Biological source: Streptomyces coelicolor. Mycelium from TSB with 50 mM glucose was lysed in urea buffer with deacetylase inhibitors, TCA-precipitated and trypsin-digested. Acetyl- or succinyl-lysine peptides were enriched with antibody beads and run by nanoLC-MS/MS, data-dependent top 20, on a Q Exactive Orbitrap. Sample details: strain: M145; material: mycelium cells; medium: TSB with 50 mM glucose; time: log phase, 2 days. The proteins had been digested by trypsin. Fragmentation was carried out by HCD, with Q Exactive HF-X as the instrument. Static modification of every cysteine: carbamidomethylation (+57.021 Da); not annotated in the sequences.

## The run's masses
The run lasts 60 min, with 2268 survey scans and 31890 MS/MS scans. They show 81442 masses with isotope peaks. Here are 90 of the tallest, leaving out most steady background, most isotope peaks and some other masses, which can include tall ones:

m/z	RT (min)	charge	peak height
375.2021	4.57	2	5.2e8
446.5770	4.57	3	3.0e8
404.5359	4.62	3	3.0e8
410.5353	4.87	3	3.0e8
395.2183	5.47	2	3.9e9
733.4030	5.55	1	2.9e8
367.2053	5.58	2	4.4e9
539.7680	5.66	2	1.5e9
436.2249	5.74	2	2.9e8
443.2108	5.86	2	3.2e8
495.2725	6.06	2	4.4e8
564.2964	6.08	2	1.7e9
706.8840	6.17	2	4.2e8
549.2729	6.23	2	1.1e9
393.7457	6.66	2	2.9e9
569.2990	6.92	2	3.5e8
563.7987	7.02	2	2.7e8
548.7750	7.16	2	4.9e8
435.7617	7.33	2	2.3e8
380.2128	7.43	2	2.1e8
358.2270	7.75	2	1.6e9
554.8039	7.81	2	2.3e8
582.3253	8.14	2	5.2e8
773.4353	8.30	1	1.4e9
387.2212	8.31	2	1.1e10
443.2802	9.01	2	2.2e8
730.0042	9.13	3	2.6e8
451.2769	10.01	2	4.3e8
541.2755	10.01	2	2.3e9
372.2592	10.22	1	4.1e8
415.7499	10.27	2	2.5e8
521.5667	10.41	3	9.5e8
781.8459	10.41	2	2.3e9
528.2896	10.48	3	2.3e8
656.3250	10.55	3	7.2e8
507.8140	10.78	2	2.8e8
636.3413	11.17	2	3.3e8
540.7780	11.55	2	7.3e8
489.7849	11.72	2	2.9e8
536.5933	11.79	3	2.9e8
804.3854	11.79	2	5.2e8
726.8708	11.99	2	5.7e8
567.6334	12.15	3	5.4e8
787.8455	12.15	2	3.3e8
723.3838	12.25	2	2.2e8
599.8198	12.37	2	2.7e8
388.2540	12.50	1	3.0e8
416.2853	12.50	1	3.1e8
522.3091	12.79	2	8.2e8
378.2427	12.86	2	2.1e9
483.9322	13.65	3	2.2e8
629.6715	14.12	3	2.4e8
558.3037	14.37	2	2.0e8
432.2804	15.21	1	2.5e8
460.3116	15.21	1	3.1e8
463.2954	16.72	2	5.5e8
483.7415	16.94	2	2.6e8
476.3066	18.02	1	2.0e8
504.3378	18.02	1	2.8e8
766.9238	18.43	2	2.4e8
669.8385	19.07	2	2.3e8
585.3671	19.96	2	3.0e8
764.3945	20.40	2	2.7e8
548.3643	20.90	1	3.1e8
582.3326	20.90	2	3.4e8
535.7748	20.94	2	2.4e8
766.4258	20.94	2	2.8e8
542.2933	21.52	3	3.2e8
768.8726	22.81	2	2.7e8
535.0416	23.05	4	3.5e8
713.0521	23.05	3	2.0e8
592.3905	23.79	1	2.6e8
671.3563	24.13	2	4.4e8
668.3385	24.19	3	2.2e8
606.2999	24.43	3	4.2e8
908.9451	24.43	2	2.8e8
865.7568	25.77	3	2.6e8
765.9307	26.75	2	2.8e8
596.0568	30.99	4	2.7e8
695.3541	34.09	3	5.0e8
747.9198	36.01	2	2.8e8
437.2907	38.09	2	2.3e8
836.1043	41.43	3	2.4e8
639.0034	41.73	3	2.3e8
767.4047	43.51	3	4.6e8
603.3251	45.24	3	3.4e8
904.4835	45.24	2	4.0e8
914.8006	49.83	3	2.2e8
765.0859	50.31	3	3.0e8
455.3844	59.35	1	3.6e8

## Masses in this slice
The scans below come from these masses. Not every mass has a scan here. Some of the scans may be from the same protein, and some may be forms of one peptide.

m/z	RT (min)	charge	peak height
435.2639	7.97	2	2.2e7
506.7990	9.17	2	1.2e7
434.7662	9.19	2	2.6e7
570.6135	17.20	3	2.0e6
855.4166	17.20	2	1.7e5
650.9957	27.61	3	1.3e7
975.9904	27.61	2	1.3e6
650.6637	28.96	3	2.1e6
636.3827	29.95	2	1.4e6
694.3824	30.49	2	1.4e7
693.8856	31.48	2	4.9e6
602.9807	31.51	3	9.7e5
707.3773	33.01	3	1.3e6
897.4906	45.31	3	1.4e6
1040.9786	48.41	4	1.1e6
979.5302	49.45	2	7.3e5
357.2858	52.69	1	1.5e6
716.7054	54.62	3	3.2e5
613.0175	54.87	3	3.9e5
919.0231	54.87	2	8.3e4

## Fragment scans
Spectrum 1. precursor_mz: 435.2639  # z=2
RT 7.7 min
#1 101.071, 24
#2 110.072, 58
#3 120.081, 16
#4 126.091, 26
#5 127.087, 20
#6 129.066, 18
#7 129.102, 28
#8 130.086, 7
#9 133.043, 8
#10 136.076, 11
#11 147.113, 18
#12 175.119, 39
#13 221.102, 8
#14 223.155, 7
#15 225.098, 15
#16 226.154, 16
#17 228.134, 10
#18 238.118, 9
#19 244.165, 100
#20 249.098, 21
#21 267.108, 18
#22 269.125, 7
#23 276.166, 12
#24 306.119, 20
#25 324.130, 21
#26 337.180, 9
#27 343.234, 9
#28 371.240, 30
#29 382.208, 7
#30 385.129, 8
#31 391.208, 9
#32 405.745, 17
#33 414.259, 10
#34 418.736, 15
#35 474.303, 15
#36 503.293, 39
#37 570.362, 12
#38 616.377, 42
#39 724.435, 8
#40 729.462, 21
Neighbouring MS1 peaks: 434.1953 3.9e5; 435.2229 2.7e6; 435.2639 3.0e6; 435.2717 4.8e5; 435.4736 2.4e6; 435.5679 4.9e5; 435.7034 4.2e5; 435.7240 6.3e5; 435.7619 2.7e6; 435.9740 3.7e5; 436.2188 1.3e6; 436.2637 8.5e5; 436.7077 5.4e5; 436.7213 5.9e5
Fragment matches: 147.113 -> y1 +K | 244.165 -> y2 +P | 343.234 -> y3 +V | 570.362 -> y5 +NL | 129.066 -> b2 +GA | 129.102 -> y1-H2O | 130.086 -> y1-NH3 | 226.154 -> y2-H2O | 724.435 -> y6-NH3 | 101.071 -> a2
Peptide matches: {"GAK[Carbamyl]NLVPK": "90%"}

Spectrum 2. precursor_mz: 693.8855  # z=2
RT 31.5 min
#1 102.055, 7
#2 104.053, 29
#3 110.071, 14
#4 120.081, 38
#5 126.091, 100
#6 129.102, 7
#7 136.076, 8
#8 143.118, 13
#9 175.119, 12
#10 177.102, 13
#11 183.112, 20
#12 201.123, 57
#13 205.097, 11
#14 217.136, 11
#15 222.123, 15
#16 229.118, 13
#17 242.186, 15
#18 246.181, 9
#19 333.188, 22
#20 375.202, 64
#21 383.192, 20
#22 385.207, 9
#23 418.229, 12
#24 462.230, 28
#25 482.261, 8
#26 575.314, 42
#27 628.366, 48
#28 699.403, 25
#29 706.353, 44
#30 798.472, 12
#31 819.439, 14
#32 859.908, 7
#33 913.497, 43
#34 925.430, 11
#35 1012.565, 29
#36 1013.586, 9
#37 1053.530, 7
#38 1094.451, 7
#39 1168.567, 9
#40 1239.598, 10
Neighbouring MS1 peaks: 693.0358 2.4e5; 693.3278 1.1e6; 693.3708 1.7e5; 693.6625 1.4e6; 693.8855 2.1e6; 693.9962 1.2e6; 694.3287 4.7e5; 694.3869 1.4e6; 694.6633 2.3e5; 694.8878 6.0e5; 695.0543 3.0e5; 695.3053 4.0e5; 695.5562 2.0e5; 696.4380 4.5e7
Fragment matches: 246.181 -> y2 +VK | 418.229 -> y4 +GD | 628.366 -> y6 +PI | 699.403 -> y7 +A | 798.472 -> y8 +V | 913.497 -> y9 +D | 1012.565 -> y10 +V | 205.097 -> b2 +GF | 375.202 -> b3 +K[Acetyl] | 129.102 -> y1-H2O | 177.102 -> a2 | 383.192 -> internal DVAP | 385.207 -> internal K[Acetyl]VD | 482.261 -> internal PIGDV | 120.081 -> F immonium | 126.091 -> K(ac)-NH3 immonium | 143.118 -> K(ac) immonium
Peptide matches: {"GFK[Acetyl]VDVAPIGDVK": "99%"}

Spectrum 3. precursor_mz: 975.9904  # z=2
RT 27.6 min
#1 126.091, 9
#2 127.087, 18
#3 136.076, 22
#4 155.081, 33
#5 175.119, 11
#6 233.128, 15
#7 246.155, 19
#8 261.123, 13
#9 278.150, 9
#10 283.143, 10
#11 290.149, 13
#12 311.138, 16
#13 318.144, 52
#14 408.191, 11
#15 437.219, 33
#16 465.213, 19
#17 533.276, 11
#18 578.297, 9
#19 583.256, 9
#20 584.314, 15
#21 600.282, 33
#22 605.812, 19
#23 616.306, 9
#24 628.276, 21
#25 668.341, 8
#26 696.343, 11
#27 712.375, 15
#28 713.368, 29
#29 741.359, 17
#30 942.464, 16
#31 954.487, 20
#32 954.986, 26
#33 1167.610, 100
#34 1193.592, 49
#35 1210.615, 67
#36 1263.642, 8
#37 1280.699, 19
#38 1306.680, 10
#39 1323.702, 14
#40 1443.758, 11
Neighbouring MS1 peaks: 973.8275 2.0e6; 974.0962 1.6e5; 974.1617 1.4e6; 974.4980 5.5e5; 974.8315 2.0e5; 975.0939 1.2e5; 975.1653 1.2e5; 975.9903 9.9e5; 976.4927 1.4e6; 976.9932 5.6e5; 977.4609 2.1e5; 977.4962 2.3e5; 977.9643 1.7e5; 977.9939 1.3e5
Fragment matches: 175.119 -> y1 +R | 246.155 -> y2 +A | 712.375 -> y6 | 942.464 -> y8 +TE | 1210.615 -> y10 +PK[Carbamyl] | 605.812 -> y10(2+) | 1323.702 -> y11 +L | 155.081 -> b2 +GP | 318.144 -> b3 +Y | 465.213 -> b4 +F | 628.276 -> b5 +Y | 741.359 -> b6 +L | 1193.592 -> y10-NH3 | 1306.680 -> y11-NH3 | 127.087 -> a2 | 290.149 -> a3 | 437.219 -> a4 | 600.282 -> a5 | 713.368 -> a6 | 233.128 -> internal PY-CO | 261.123 -> internal PY | 283.143 -> internal YF-CO | 311.138 -> internal YF | 408.191 -> internal PYF | 136.076 -> Y immonium
Peptide matches: {"GPYFYLPK[Carbamyl]TESHLEAR": "90%"}

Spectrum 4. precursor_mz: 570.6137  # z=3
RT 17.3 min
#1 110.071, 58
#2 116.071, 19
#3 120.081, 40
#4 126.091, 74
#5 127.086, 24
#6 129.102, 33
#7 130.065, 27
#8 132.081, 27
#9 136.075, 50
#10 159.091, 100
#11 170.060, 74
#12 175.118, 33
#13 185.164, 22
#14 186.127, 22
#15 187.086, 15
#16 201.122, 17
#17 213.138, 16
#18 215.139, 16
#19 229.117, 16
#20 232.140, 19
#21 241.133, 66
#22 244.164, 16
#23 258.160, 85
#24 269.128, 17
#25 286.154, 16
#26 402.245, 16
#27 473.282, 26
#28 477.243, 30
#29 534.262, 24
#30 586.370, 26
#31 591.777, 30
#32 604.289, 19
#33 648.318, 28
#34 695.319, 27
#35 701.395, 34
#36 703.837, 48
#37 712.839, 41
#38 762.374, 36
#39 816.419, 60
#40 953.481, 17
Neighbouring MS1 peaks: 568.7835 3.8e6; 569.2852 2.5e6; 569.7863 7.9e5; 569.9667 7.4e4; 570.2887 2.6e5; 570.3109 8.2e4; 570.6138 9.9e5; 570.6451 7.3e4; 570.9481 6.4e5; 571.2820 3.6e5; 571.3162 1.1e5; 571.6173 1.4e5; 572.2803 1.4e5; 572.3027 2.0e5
Fragment matches: 175.118 -> y1 +R | 232.140 -> y2 +G | 402.245 -> y3 +K[Acetyl] | 473.282 -> y4 +A | 586.370 -> y5 +L | 701.395 -> y6 +D | 816.419 -> y7 +D | 953.481 -> y8 +H | 477.243 -> y8(2+) | 534.262 -> y9(2+) +N | 591.777 -> y10(2+) +D | 648.318 -> y11(2+) +I | 712.839 -> y12(2+) +E | 762.374 -> y13(2+) +V | 286.154 -> b2 +WV | 703.837 -> y12-H2O(2+) | 258.160 -> a2 | 201.122 -> internal VE-CO | 229.117 -> internal VE | 110.071 -> H immonium | 126.091 -> K(ac)-NH3 immonium | 159.091 -> W immonium
Peptide matches: {"WVEIDNHDDLAK[Acetyl]GR": "99%"}

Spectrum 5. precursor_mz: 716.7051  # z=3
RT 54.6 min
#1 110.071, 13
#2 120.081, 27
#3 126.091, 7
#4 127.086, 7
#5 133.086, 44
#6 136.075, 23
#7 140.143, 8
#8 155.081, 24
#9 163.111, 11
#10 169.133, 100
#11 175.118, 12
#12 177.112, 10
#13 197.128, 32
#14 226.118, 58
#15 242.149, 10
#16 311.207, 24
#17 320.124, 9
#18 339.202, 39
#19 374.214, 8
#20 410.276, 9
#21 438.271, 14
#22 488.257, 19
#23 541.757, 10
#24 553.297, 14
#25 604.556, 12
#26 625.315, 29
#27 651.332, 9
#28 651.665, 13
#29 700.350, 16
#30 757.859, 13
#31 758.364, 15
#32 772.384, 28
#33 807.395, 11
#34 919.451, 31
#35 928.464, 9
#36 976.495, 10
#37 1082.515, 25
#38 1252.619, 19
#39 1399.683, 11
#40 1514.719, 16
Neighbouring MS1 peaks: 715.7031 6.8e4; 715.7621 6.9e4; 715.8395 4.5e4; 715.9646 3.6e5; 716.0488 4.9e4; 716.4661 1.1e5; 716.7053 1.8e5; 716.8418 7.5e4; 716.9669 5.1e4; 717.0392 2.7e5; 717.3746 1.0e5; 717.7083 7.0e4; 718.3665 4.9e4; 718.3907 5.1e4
Fragment matches: 175.118 -> y1 +R | 374.214 -> y3 +AQ | 488.257 -> y4 +N | 625.315 -> y5 +H | 772.384 -> y6 +F | 919.451 -> y7 +F | 1082.515 -> y8 +Y | 541.757 -> y8(2+) | 1252.619 -> y10 +GL | 1399.683 -> y11 +F | 700.350 -> y11(2+) | 1514.719 -> y12 +D | 757.859 -> y12(2+) | 807.395 -> y13(2+) +V | 976.495 -> y17(2+) | 651.332 -> y17(3+) | 197.128 -> b2 +PV | 169.133 -> a2 | 127.086 -> internal PG-CO | 155.081 -> internal PG | 226.118 -> internal PGA | 242.149 -> internal GAL | 320.124 -> internal DFG | 339.202 -> internal PGAL | 438.271 -> internal PGALV | 553.297 -> internal PGALVD | 110.071 -> H immonium | 120.081 -> F immonium | 136.075 -> Y immonium | 651.665 -> y17(3+) M+1 | 758.364 -> y12(2+) M+1
Peptide matches: {"PVPGALVDFGLYFFHNAQR": "99%"}

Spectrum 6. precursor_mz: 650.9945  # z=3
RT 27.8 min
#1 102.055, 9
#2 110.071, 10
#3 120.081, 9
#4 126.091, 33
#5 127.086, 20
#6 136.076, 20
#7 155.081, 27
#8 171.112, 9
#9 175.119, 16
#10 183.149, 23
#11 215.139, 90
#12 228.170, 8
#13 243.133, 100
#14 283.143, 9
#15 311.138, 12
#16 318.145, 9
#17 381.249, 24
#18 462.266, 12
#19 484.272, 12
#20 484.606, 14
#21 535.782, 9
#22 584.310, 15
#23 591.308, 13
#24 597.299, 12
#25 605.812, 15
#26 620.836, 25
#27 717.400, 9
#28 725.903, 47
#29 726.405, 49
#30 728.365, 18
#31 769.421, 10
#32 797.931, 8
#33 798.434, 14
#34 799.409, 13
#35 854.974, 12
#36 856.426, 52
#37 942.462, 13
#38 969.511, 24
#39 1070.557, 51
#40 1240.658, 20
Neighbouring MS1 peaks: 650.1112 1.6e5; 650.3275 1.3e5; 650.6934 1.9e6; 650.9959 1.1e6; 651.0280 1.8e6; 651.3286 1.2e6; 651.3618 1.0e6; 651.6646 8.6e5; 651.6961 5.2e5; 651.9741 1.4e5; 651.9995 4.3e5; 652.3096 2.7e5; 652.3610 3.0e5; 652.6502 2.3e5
Fragment matches: no ion series assigned
Peptide matches: no confident match

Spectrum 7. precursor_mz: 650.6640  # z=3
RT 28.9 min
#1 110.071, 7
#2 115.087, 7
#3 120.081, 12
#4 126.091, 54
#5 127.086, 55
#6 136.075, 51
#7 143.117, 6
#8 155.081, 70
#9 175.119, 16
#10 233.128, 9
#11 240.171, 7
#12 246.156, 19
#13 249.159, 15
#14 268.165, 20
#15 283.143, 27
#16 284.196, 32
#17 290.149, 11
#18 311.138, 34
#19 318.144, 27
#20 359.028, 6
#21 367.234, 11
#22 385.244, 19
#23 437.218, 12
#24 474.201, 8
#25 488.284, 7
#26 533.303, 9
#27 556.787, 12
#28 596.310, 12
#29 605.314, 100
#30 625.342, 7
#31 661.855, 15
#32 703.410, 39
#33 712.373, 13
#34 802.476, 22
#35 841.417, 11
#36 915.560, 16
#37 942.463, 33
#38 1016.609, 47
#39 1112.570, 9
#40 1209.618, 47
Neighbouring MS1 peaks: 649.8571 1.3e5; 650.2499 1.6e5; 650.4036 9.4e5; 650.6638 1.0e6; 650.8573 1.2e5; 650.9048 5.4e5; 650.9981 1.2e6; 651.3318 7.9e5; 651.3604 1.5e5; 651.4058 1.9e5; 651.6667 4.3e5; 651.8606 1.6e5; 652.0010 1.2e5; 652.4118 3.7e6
Against scan 3, the neutral mass is about 1.00 Da lighter. Shared peaks include that scan's b2, b3, y1, y2, y6 and y8. Shifted by that mass, divided by the ion's charge: that scan's y10 to 1209.618, y10(2+) to 605.314.
Fragment matches: 175.119 -> y1 +R | 246.156 -> y2 +A | 488.284 -> y4 +LE | 625.342 -> y5 +H | 712.373 -> y6 +S | 841.417 -> y7 +E | 942.463 -> y8 +T | 1112.570 -> y9 +K[Acetyl] | 556.787 -> y9(2+) | 1209.618 -> y10 +P | 605.314 -> y10(2+) | 661.855 -> y11(2+) +L | 155.081 -> b2 +GP | 318.144 -> b3 +Y | 596.310 -> y10-H2O(2+) | 127.086 -> a2 | 290.149 -> a3 | 240.171 -> internal PK[Acetyl]-CO | 268.165 -> internal PK[Acetyl] | 283.143 -> internal YF-CO | 311.138 -> internal YF | 474.201 -> internal YFY | 110.071 -> H immonium | 120.081 -> F immonium | 126.091 -> K(ac)-NH3 immonium | 136.075 -> Y immonium | 143.117 -> K(ac) immonium
Peptide matches: {"GPYFYLPK[Acetyl]TESHLEAR": "99%"}

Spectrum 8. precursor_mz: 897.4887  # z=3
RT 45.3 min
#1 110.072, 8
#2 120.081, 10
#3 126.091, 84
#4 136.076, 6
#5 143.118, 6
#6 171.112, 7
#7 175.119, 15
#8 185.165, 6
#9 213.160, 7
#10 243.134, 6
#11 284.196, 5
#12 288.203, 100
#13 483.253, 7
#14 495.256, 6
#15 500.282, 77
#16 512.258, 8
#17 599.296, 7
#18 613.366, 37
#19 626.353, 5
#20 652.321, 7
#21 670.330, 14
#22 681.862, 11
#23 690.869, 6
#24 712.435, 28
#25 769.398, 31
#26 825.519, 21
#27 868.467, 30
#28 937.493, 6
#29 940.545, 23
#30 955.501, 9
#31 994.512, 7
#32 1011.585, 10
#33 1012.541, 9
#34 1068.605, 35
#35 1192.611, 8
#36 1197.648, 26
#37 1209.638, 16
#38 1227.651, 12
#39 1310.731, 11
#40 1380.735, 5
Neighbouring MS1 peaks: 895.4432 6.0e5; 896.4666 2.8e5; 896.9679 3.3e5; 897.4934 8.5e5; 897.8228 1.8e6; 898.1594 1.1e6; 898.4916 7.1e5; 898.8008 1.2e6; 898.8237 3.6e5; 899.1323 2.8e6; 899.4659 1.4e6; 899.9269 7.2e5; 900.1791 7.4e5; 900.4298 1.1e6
Fragment matches: 175.119 -> y1 +R | 288.203 -> y2 +L | 500.282 -> y4 +PD | 613.366 -> y5 +I | 712.435 -> y6 +V | 825.519 -> y7 +L | 940.545 -> y8 +D | 1011.585 -> y9 +A | 1068.605 -> y10 +G | 1197.648 -> y11 +E | 1310.731 -> y12 +L | 512.258 -> b4 | 599.296 -> b5 +S | 670.330 -> b6 +A | 769.398 -> b7 +V | 868.467 -> b8 +V | 955.501 -> b9 +S | 1380.735 -> b13 | 690.869 -> b13(2+) | 483.253 -> y4-NH3 | 652.321 -> b6-H2O | 937.493 -> b9-H2O | 994.512 -> b10-H2O | 1192.611 -> b12-H2O | 681.862 -> b13-H2O(2+) | 171.112 -> internal AV | 185.165 -> internal LV-CO | 213.160 -> internal LV | 243.134 -> internal LE | 284.196 -> internal K[Acetyl]L | 110.072 -> H immonium | 120.081 -> F immonium | 126.091 -> K(ac)-NH3 immonium | 143.118 -> K(ac) immonium
Peptide matches: {"NFLHSAVVSGPTK[Acetyl]LEGADLVIPDLR": "99%"}

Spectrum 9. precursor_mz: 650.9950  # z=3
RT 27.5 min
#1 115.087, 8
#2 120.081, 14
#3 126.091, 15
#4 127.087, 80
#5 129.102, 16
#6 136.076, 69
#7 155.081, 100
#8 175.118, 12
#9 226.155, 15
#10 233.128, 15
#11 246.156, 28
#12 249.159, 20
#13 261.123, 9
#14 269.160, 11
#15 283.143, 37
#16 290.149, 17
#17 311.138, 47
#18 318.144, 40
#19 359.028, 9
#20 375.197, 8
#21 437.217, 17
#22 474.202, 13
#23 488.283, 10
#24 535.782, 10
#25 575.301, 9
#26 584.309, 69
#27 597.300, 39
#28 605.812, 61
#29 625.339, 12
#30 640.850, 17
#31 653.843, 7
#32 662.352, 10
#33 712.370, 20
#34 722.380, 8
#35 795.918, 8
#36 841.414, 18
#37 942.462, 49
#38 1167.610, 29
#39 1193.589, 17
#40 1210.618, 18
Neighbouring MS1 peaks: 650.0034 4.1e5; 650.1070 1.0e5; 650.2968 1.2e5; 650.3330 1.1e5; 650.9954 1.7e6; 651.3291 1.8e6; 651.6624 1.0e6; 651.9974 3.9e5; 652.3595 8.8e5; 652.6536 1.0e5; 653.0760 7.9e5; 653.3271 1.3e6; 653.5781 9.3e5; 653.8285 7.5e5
Same neutral mass and time as scan 3, whose b2, b3, y2, y6, y8, y10 and y10(2+) are here too. So this is probably the same peptide, although on its own this scan gives no match.
Fragment matches: no ion series assigned
Peptide matches: unknown

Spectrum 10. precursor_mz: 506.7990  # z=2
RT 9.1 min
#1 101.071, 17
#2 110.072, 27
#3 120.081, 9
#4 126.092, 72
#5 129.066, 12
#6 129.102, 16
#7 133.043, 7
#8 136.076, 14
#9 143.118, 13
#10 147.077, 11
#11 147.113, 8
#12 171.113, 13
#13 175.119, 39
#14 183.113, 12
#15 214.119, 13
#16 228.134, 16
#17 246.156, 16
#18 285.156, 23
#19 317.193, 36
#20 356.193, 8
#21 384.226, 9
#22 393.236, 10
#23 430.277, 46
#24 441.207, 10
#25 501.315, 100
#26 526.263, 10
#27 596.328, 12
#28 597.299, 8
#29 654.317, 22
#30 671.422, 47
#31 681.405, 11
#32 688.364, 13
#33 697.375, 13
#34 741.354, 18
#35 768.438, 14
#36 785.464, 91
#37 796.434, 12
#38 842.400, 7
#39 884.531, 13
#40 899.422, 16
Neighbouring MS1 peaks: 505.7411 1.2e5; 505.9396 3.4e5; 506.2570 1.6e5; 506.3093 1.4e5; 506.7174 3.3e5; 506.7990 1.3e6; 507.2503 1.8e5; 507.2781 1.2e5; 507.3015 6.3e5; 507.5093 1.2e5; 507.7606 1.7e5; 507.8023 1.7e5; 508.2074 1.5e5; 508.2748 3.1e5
Fragment matches: 175.119 -> y1 +R | 246.156 -> y2 +A | 317.193 -> y3 +A | 430.277 -> y4 +L | 501.315 -> y5 +A | 671.422 -> y6 +K[Acetyl] | 785.464 -> y7 +N | 393.236 -> y7(2+) | 884.531 -> y8 +V | 129.066 -> b2 +GA | 228.134 -> b3 +V | 384.226 -> b8(2+) | 768.438 -> y7-NH3 | 101.071 -> a2 | 171.113 -> internal AV | 214.119 -> internal VN | 285.156 -> internal NK[Acetyl] | 356.193 -> internal NK[Acetyl]A | 126.092 -> K(ac)-NH3 immonium | 143.118 -> K(ac) immonium
Peptide matches: {"GAVNK[Acetyl]ALAAR": "99%"}

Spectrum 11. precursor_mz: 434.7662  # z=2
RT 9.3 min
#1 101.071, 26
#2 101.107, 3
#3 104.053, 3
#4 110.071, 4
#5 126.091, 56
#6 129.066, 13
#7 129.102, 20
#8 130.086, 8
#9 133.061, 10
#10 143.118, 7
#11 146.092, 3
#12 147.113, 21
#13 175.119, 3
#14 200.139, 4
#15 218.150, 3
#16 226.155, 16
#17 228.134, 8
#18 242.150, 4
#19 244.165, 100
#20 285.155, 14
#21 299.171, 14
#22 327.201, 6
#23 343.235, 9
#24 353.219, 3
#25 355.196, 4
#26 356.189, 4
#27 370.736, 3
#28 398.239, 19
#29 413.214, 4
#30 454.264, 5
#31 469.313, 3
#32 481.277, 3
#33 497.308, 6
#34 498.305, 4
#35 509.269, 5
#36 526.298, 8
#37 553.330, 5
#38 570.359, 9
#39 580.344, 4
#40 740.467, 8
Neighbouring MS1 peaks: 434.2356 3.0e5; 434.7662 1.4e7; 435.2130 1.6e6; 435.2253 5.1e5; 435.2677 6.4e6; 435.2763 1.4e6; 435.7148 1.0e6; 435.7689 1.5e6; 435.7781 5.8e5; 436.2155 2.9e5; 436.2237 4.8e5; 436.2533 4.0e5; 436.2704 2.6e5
Compared with scan 1, this peptide measures about 1.00 Da lighter. The peaks in common include scan 1's b2, y1, y2, y3 and y5.
Fragment matches: 147.113 -> y1 +K | 244.165 -> y2 +P | 343.235 -> y3 +V | 570.359 -> y5 +NL | 740.467 -> y6 +K[Acetyl] | 370.736 -> y6(2+) | 129.066 -> b2 +GA | 299.171 -> b3 +K[Acetyl] | 413.214 -> b4 +N | 526.298 -> b5 +L | 129.102 -> y1-H2O | 130.086 -> y1-NH3 | 226.155 -> y2-H2O | 553.330 -> y5-NH3 | 509.269 -> b5-NH3 | 101.071 -> a2 | 498.305 -> a5 | 200.139 -> internal NL-CO | 228.134 -> internal NL | 242.150 -> internal AK[Acetyl] | 285.155 -> internal K[Acetyl]N | 327.201 -> internal NLV | 356.189 -> internal AK[Acetyl]N | 398.239 -> internal K[Acetyl]NL | 497.308 -> internal K[Acetyl]NLV | 101.107 -> K immonium | 126.091 -> K(ac)-NH3 immonium | 143.118 -> K(ac) immonium
Peptide matches: {"GAK[Acetyl]NLVPK": "99%"}

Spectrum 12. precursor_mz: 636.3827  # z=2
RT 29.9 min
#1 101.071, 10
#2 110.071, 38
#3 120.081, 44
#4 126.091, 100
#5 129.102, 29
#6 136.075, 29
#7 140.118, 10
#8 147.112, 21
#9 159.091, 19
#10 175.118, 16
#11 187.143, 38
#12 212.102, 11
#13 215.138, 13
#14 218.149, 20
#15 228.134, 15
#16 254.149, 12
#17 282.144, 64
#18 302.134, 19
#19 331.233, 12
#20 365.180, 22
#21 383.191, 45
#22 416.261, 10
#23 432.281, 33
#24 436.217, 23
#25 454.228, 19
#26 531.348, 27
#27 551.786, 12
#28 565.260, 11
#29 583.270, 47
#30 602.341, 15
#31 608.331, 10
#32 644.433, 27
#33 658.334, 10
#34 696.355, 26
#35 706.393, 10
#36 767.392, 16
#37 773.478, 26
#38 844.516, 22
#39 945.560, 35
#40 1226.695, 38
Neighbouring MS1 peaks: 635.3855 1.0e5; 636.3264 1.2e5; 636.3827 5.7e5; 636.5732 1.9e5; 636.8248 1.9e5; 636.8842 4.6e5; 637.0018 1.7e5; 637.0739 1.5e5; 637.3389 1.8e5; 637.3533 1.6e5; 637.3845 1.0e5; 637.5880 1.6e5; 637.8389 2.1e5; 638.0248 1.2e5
Fragment matches: no ion series assigned
Peptide matches: no peptide assigned

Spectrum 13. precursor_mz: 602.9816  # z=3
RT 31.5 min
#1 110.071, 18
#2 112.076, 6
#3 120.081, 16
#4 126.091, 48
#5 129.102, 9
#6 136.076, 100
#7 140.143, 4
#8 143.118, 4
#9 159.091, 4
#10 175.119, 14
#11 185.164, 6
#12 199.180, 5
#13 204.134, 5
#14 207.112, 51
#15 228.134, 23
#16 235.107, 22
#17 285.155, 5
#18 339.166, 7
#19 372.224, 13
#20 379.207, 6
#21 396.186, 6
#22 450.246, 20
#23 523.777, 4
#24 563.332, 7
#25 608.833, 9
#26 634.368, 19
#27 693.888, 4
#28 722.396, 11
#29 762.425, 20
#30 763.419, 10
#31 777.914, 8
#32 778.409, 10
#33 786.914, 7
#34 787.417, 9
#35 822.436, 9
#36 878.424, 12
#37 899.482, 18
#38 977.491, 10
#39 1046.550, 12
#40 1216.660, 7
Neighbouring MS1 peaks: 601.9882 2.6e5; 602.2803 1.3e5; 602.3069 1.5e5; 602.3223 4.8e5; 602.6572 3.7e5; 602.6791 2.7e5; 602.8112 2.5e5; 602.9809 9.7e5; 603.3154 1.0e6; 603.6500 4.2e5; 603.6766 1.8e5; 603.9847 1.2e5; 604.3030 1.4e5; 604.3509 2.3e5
Fragment matches: 175.119 -> y1 +R | 379.207 -> y3 +GF | 450.246 -> y4 +A | 563.332 -> y5 +I | 634.368 -> y6 +A | 762.425 -> y7 +Q | 899.482 -> y8 +H | 1046.550 -> y9 +F | 523.777 -> y9(2+) | 1216.660 -> y11 +GL | 608.833 -> y11(2+) | 693.888 -> y12(2+) +K[Acetyl] | 722.396 -> y13(2+) +G | 786.914 -> y14(2+) +E | 822.436 -> y15(2+) +A | 235.107 -> b2 +YA | 777.914 -> y14-H2O(2+) | 778.409 -> y14-NH3(2+) | 207.112 -> a2 | 228.134 -> internal GK[Acetyl] | 285.155 -> internal GK[Acetyl]G | 110.071 -> H immonium | 120.081 -> F immonium | 126.091 -> K(ac)-NH3 immonium | 136.076 -> Y immonium | 143.118 -> K(ac) immonium | 787.417 -> y14(2+) M+1
Peptide matches: {"YAEGK[Acetyl]GLFHQAIAGFR": "99%"}

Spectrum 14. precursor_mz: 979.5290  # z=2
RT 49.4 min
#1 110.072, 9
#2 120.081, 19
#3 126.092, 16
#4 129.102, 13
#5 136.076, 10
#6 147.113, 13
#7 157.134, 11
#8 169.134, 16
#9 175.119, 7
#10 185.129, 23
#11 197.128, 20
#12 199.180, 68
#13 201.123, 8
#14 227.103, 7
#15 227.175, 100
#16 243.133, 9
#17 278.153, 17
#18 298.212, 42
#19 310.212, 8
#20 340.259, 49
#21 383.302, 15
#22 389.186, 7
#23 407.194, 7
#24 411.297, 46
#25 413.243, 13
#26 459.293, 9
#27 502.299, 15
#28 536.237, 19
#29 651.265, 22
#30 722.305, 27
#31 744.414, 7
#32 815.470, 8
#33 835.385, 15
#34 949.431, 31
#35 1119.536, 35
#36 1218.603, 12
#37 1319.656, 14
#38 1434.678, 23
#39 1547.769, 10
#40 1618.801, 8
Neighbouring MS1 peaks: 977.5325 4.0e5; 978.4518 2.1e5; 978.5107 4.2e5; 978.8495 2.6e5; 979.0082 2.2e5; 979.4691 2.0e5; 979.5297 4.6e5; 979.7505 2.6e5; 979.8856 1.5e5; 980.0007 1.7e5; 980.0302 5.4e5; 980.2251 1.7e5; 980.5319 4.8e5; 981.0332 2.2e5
Fragment matches: 147.113 -> y1 +K | 278.153 -> y2 +M | 407.194 -> y3 +E | 536.237 -> y4 +E | 651.265 -> y5 +D | 722.305 -> y6 +A | 835.385 -> y7 +L | 949.431 -> y8 +N | 1119.536 -> y9 +K[Acetyl] | 1218.603 -> y10 +V | 1319.656 -> y11 +T | 1434.678 -> y12 +D | 1547.769 -> y13 +L | 1618.801 -> y14 +A | 227.175 -> b2 +II | 340.259 -> b3 +L | 411.297 -> b4 +A | 129.102 -> y1-H2O | 389.186 -> y3-H2O | 199.180 -> a2 | 383.302 -> a4 | 157.134 -> internal LA-CO | 185.129 -> internal LA | 201.123 -> internal TV | 298.212 -> internal ILA | 413.243 -> internal LALD | 126.092 -> K(ac)-NH3 immonium
Peptide matches: {"IILALDTVK[Acetyl]NLADEEMK": "99%"}

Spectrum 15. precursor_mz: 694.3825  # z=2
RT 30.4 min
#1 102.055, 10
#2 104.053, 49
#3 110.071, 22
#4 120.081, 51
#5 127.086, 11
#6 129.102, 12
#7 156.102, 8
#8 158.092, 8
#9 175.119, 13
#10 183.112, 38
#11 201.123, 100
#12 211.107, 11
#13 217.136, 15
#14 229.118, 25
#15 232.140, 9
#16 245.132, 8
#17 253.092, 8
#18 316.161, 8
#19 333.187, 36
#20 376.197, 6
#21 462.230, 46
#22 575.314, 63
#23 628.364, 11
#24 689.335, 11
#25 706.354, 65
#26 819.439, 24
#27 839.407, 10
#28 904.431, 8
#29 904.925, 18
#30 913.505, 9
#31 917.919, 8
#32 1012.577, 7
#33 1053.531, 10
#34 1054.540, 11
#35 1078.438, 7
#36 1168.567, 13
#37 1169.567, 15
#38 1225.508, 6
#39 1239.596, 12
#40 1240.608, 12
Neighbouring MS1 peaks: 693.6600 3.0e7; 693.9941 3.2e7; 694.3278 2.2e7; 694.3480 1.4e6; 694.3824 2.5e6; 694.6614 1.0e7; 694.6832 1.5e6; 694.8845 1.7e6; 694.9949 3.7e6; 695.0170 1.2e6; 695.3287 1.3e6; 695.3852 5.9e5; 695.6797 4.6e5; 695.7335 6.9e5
Fragment matches: 628.364 -> y6 | 913.505 -> y9 +DVA | 1012.577 -> y10 +V | 129.102 -> y1-H2O | 120.081 -> F immonium
Peptide matches: {"GFK[Acetyl]VDVAPIGDVK as its M+1 isotope": "25%", "KDAGLTARELASR": "20%", "GFKVDVAPIGDVK[Acetyl] as its M+1 isotope": "5%"}

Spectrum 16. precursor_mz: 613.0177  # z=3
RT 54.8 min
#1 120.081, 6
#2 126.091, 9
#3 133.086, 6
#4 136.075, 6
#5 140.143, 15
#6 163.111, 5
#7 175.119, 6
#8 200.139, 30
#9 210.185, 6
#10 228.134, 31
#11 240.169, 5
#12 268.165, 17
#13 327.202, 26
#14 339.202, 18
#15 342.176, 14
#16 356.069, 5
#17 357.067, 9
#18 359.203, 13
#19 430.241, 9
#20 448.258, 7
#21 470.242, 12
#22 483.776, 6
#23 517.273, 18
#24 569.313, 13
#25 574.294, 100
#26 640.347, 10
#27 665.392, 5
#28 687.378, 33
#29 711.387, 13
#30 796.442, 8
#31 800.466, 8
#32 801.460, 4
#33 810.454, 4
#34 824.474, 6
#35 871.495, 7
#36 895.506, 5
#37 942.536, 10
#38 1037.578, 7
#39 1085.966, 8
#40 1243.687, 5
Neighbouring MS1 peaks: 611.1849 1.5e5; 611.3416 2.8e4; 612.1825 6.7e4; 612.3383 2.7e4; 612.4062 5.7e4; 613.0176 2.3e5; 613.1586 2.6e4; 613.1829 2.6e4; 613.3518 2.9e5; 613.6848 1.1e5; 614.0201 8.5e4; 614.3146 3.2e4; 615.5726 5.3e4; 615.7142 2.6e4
Fragment matches: 175.119 -> y1 +R | 359.203 -> y3 +PS | 430.241 -> y4 +A | 517.273 -> y5 +S | 574.294 -> y6 +G | 687.378 -> y7 +L | 800.466 -> y8 +L | 871.495 -> y9 +A | 942.536 -> y10 +A | 1243.687 -> y13 +AMV | 228.134 -> b2 +NL | 327.202 -> b3 +V | 665.392 -> b6 +PK[Acetyl]A | 796.442 -> b7 +M | 895.506 -> b8 +V | 448.258 -> b8(2+) | 483.776 -> b9(2+) +A | 1037.578 -> b10 +A | 342.176 -> y3-NH3 | 200.139 -> a2 | 240.169 -> internal PK[Acetyl]-CO | 268.165 -> internal PK[Acetyl] | 339.202 -> internal PK[Acetyl]A | 470.242 -> internal PK[Acetyl]AM | 569.313 -> internal PK[Acetyl]AMV | 640.347 -> internal PK[Acetyl]AMVA | 126.091 -> K(ac)-NH3 immonium
Peptide matches: {"NLVPK[Acetyl]AMVAALLGSAPSR": "99%"}

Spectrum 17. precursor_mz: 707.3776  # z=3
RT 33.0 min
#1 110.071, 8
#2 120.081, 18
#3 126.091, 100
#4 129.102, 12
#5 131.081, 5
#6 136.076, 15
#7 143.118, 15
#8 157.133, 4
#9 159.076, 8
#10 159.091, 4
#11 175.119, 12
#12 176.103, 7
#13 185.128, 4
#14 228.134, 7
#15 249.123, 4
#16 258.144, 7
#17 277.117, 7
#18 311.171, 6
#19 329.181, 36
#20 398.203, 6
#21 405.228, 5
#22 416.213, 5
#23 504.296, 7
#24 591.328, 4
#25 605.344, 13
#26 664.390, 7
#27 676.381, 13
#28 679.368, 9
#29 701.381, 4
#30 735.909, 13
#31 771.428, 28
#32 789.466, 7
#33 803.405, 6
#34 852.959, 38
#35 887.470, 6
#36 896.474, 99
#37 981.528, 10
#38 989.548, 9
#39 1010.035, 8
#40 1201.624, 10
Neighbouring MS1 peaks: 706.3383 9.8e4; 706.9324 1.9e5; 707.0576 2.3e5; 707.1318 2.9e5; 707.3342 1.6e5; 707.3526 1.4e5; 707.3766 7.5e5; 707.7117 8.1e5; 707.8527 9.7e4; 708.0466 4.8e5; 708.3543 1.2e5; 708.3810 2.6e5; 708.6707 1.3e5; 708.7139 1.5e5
Fragment matches: 175.119 -> y1 +R | 405.228 -> y3 +VM | 504.296 -> y4 +V | 605.344 -> y5 +T | 676.381 -> y6 +A | 789.466 -> y7 +L | 989.548 -> y9 +AE | 1201.624 -> y11 +PD | 679.368 -> y12(2+) +R | 735.909 -> y13(2+) +L | 771.428 -> y14(2+) +A | 852.959 -> y15(2+) +Y | 896.474 -> y16(2+) +S | 981.528 -> y17(2+) +K[Acetyl] | 1010.035 -> y18(2+) +G | 159.076 -> b2 +TG | 329.181 -> b3 +K[Acetyl] | 416.213 -> b4 +S | 887.470 -> y16-H2O(2+) | 311.171 -> b3-H2O | 398.203 -> b4-H2O | 131.081 -> a2 | 157.133 -> internal AL-CO | 185.128 -> internal AL | 228.134 -> internal GK[Acetyl] | 258.144 -> internal K[Acetyl]S | 126.091 -> K(ac)-NH3 immonium | 136.076 -> Y immonium | 143.118 -> K(ac) immonium
Peptide matches: {"TGK[Acetyl]SYALRPDAELATVVMR": "99%"}

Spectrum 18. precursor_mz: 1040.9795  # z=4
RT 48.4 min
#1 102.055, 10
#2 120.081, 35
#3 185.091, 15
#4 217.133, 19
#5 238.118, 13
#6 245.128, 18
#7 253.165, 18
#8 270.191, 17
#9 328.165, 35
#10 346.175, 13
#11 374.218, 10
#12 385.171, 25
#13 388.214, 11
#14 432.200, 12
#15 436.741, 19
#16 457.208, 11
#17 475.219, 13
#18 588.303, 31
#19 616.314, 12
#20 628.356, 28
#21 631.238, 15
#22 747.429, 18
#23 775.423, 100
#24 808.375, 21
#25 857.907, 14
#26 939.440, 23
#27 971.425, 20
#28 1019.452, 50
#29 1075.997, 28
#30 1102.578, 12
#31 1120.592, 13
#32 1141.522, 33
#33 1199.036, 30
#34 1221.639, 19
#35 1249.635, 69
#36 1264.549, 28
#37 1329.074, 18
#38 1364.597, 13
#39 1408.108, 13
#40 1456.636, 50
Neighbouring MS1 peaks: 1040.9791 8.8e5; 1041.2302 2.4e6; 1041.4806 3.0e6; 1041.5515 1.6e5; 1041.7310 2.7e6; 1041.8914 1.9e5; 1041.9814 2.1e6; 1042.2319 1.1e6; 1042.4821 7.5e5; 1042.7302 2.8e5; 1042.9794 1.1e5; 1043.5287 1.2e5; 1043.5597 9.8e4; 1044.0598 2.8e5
Fragment matches: 432.200 -> y3 +PCR | 588.303 -> y4 +R | 808.375 -> y14(2+) | 857.907 -> y15(2+) +V | 939.440 -> y16(2+) +Y | 1019.452 -> y17(2+) +C | 1075.997 -> y18(2+) +L | 1141.522 -> y19(2+) +M | 1199.036 -> y20(2+) +D | 1264.549 -> y21(2+) +M | 1329.074 -> y22(2+) +E | 1364.597 -> y23(2+) +A | 1408.108 -> y24(2+) +S | 1456.636 -> y25(2+) +P | 971.425 -> y25(3+) | 270.191 -> b2 +LR | 628.356 -> b5 +PNF | 775.423 -> b6 +F | 388.214 -> b6(2+) | 436.741 -> b7(2+) +P | 1120.592 -> b9 +FT | 1249.635 -> b10 +E | 253.165 -> b2-NH3 | 1102.578 -> b9-H2O | 616.314 -> b10-H2O(2+) | 747.429 -> a6 | 1221.639 -> a10 | 185.091 -> internal PS | 217.133 -> internal FP-CO | 245.128 -> internal FP | 328.165 -> internal PFT-H2O | 346.175 -> internal PFT | 385.171 -> internal EPSA | 475.219 -> internal PFTE | 631.238 -> internal PSAEMD | 102.055 -> E immonium | 120.081 -> F immonium
Peptide matches: {"LRPNFFPFTEPSAEMDMLCYVCK[Acetyl]GASVGNPDRPCR": "99%"}

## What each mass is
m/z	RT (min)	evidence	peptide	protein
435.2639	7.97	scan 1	GAK[Carbamyl]NLVPK	murA
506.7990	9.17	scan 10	GAVNK[Acetyl]ALAAR	pheS
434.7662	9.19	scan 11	GAK[Acetyl]NLVPK	murA
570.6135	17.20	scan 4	WVEIDNHDDLAK[Acetyl]GR	Nucleotide sugar-1-phosphate transferase (Q9WW65)
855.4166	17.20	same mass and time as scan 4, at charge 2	WVEIDNHDDLAK[Acetyl]GR	Nucleotide sugar-1-phosphate transferase (Q9WW65)
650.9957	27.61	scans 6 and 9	unlabelled	-
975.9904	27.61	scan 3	GPYFYLPK[Carbamyl]TESHLEAR	aceB1
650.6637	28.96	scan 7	GPYFYLPK[Acetyl]TESHLEAR	aceB1
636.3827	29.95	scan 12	unlabelled	-
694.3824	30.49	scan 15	GFK[Acetyl]VDVAPIGDVK as its M+1 isotope (only a guess)	Nucleotide sugar-1-phosphate transferase (Q9WW65), if the peptide is right
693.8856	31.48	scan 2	GFK[Acetyl]VDVAPIGDVK	Nucleotide sugar-1-phosphate transferase (Q9WW65)
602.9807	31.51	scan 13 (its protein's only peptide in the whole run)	YAEGK[Acetyl]GLFHQAIAGFR	afsR (rests on one peptide)
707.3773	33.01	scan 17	TGK[Acetyl]SYALRPDAELATVVMR	aceB1
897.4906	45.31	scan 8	NFLHSAVVSGPTK[Acetyl]LEGADLVIPDLR	murA
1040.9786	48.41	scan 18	LRPNFFPFTEPSAEMDMLCYVCK[Acetyl]GASVGNPDRPCR	pheS
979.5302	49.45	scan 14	IILALDTVK[Acetyl]NLADEEMK	Nucleotide sugar-1-phosphate transferase (Q9WW65)
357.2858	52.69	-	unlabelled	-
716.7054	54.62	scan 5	PVPGALVDFGLYFFHNAQR	aceB1
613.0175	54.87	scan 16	NLVPK[Acetyl]AMVAALLGSAPSR	murA
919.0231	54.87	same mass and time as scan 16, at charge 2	NLVPK[Acetyl]AMVAALLGSAPSR	murA

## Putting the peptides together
- Scans 1, 8, 11 and 16: 3 peptides of UDP-N-acetylglucosamine 1-carboxyvinyltransferase (murA, Q9L1U5). These scans cover residues 26-46 and 374-398 of its 448 residues.
- Scans 2, 4 and 14: 3 peptides of Nucleotide sugar-1-phosphate transferase (SCO6753, Q9WW65). These scans cover residues 136-152 and 218-244 of its 250 residues. Scan 15 may belong here too.
- Scans 3, 5, 7 and 17: 3 peptides of Malate synthase (aceB1, Q9RKU9). These scans cover residues 151-169, 186-204 and 211-226 of its 540 residues.
- Scans 10 and 18: 2 peptides of Phenylalanine--tRNA ligase alpha subunit (pheS, O88055). These scans cover residues 67-76 and 253-287 of its 358 residues.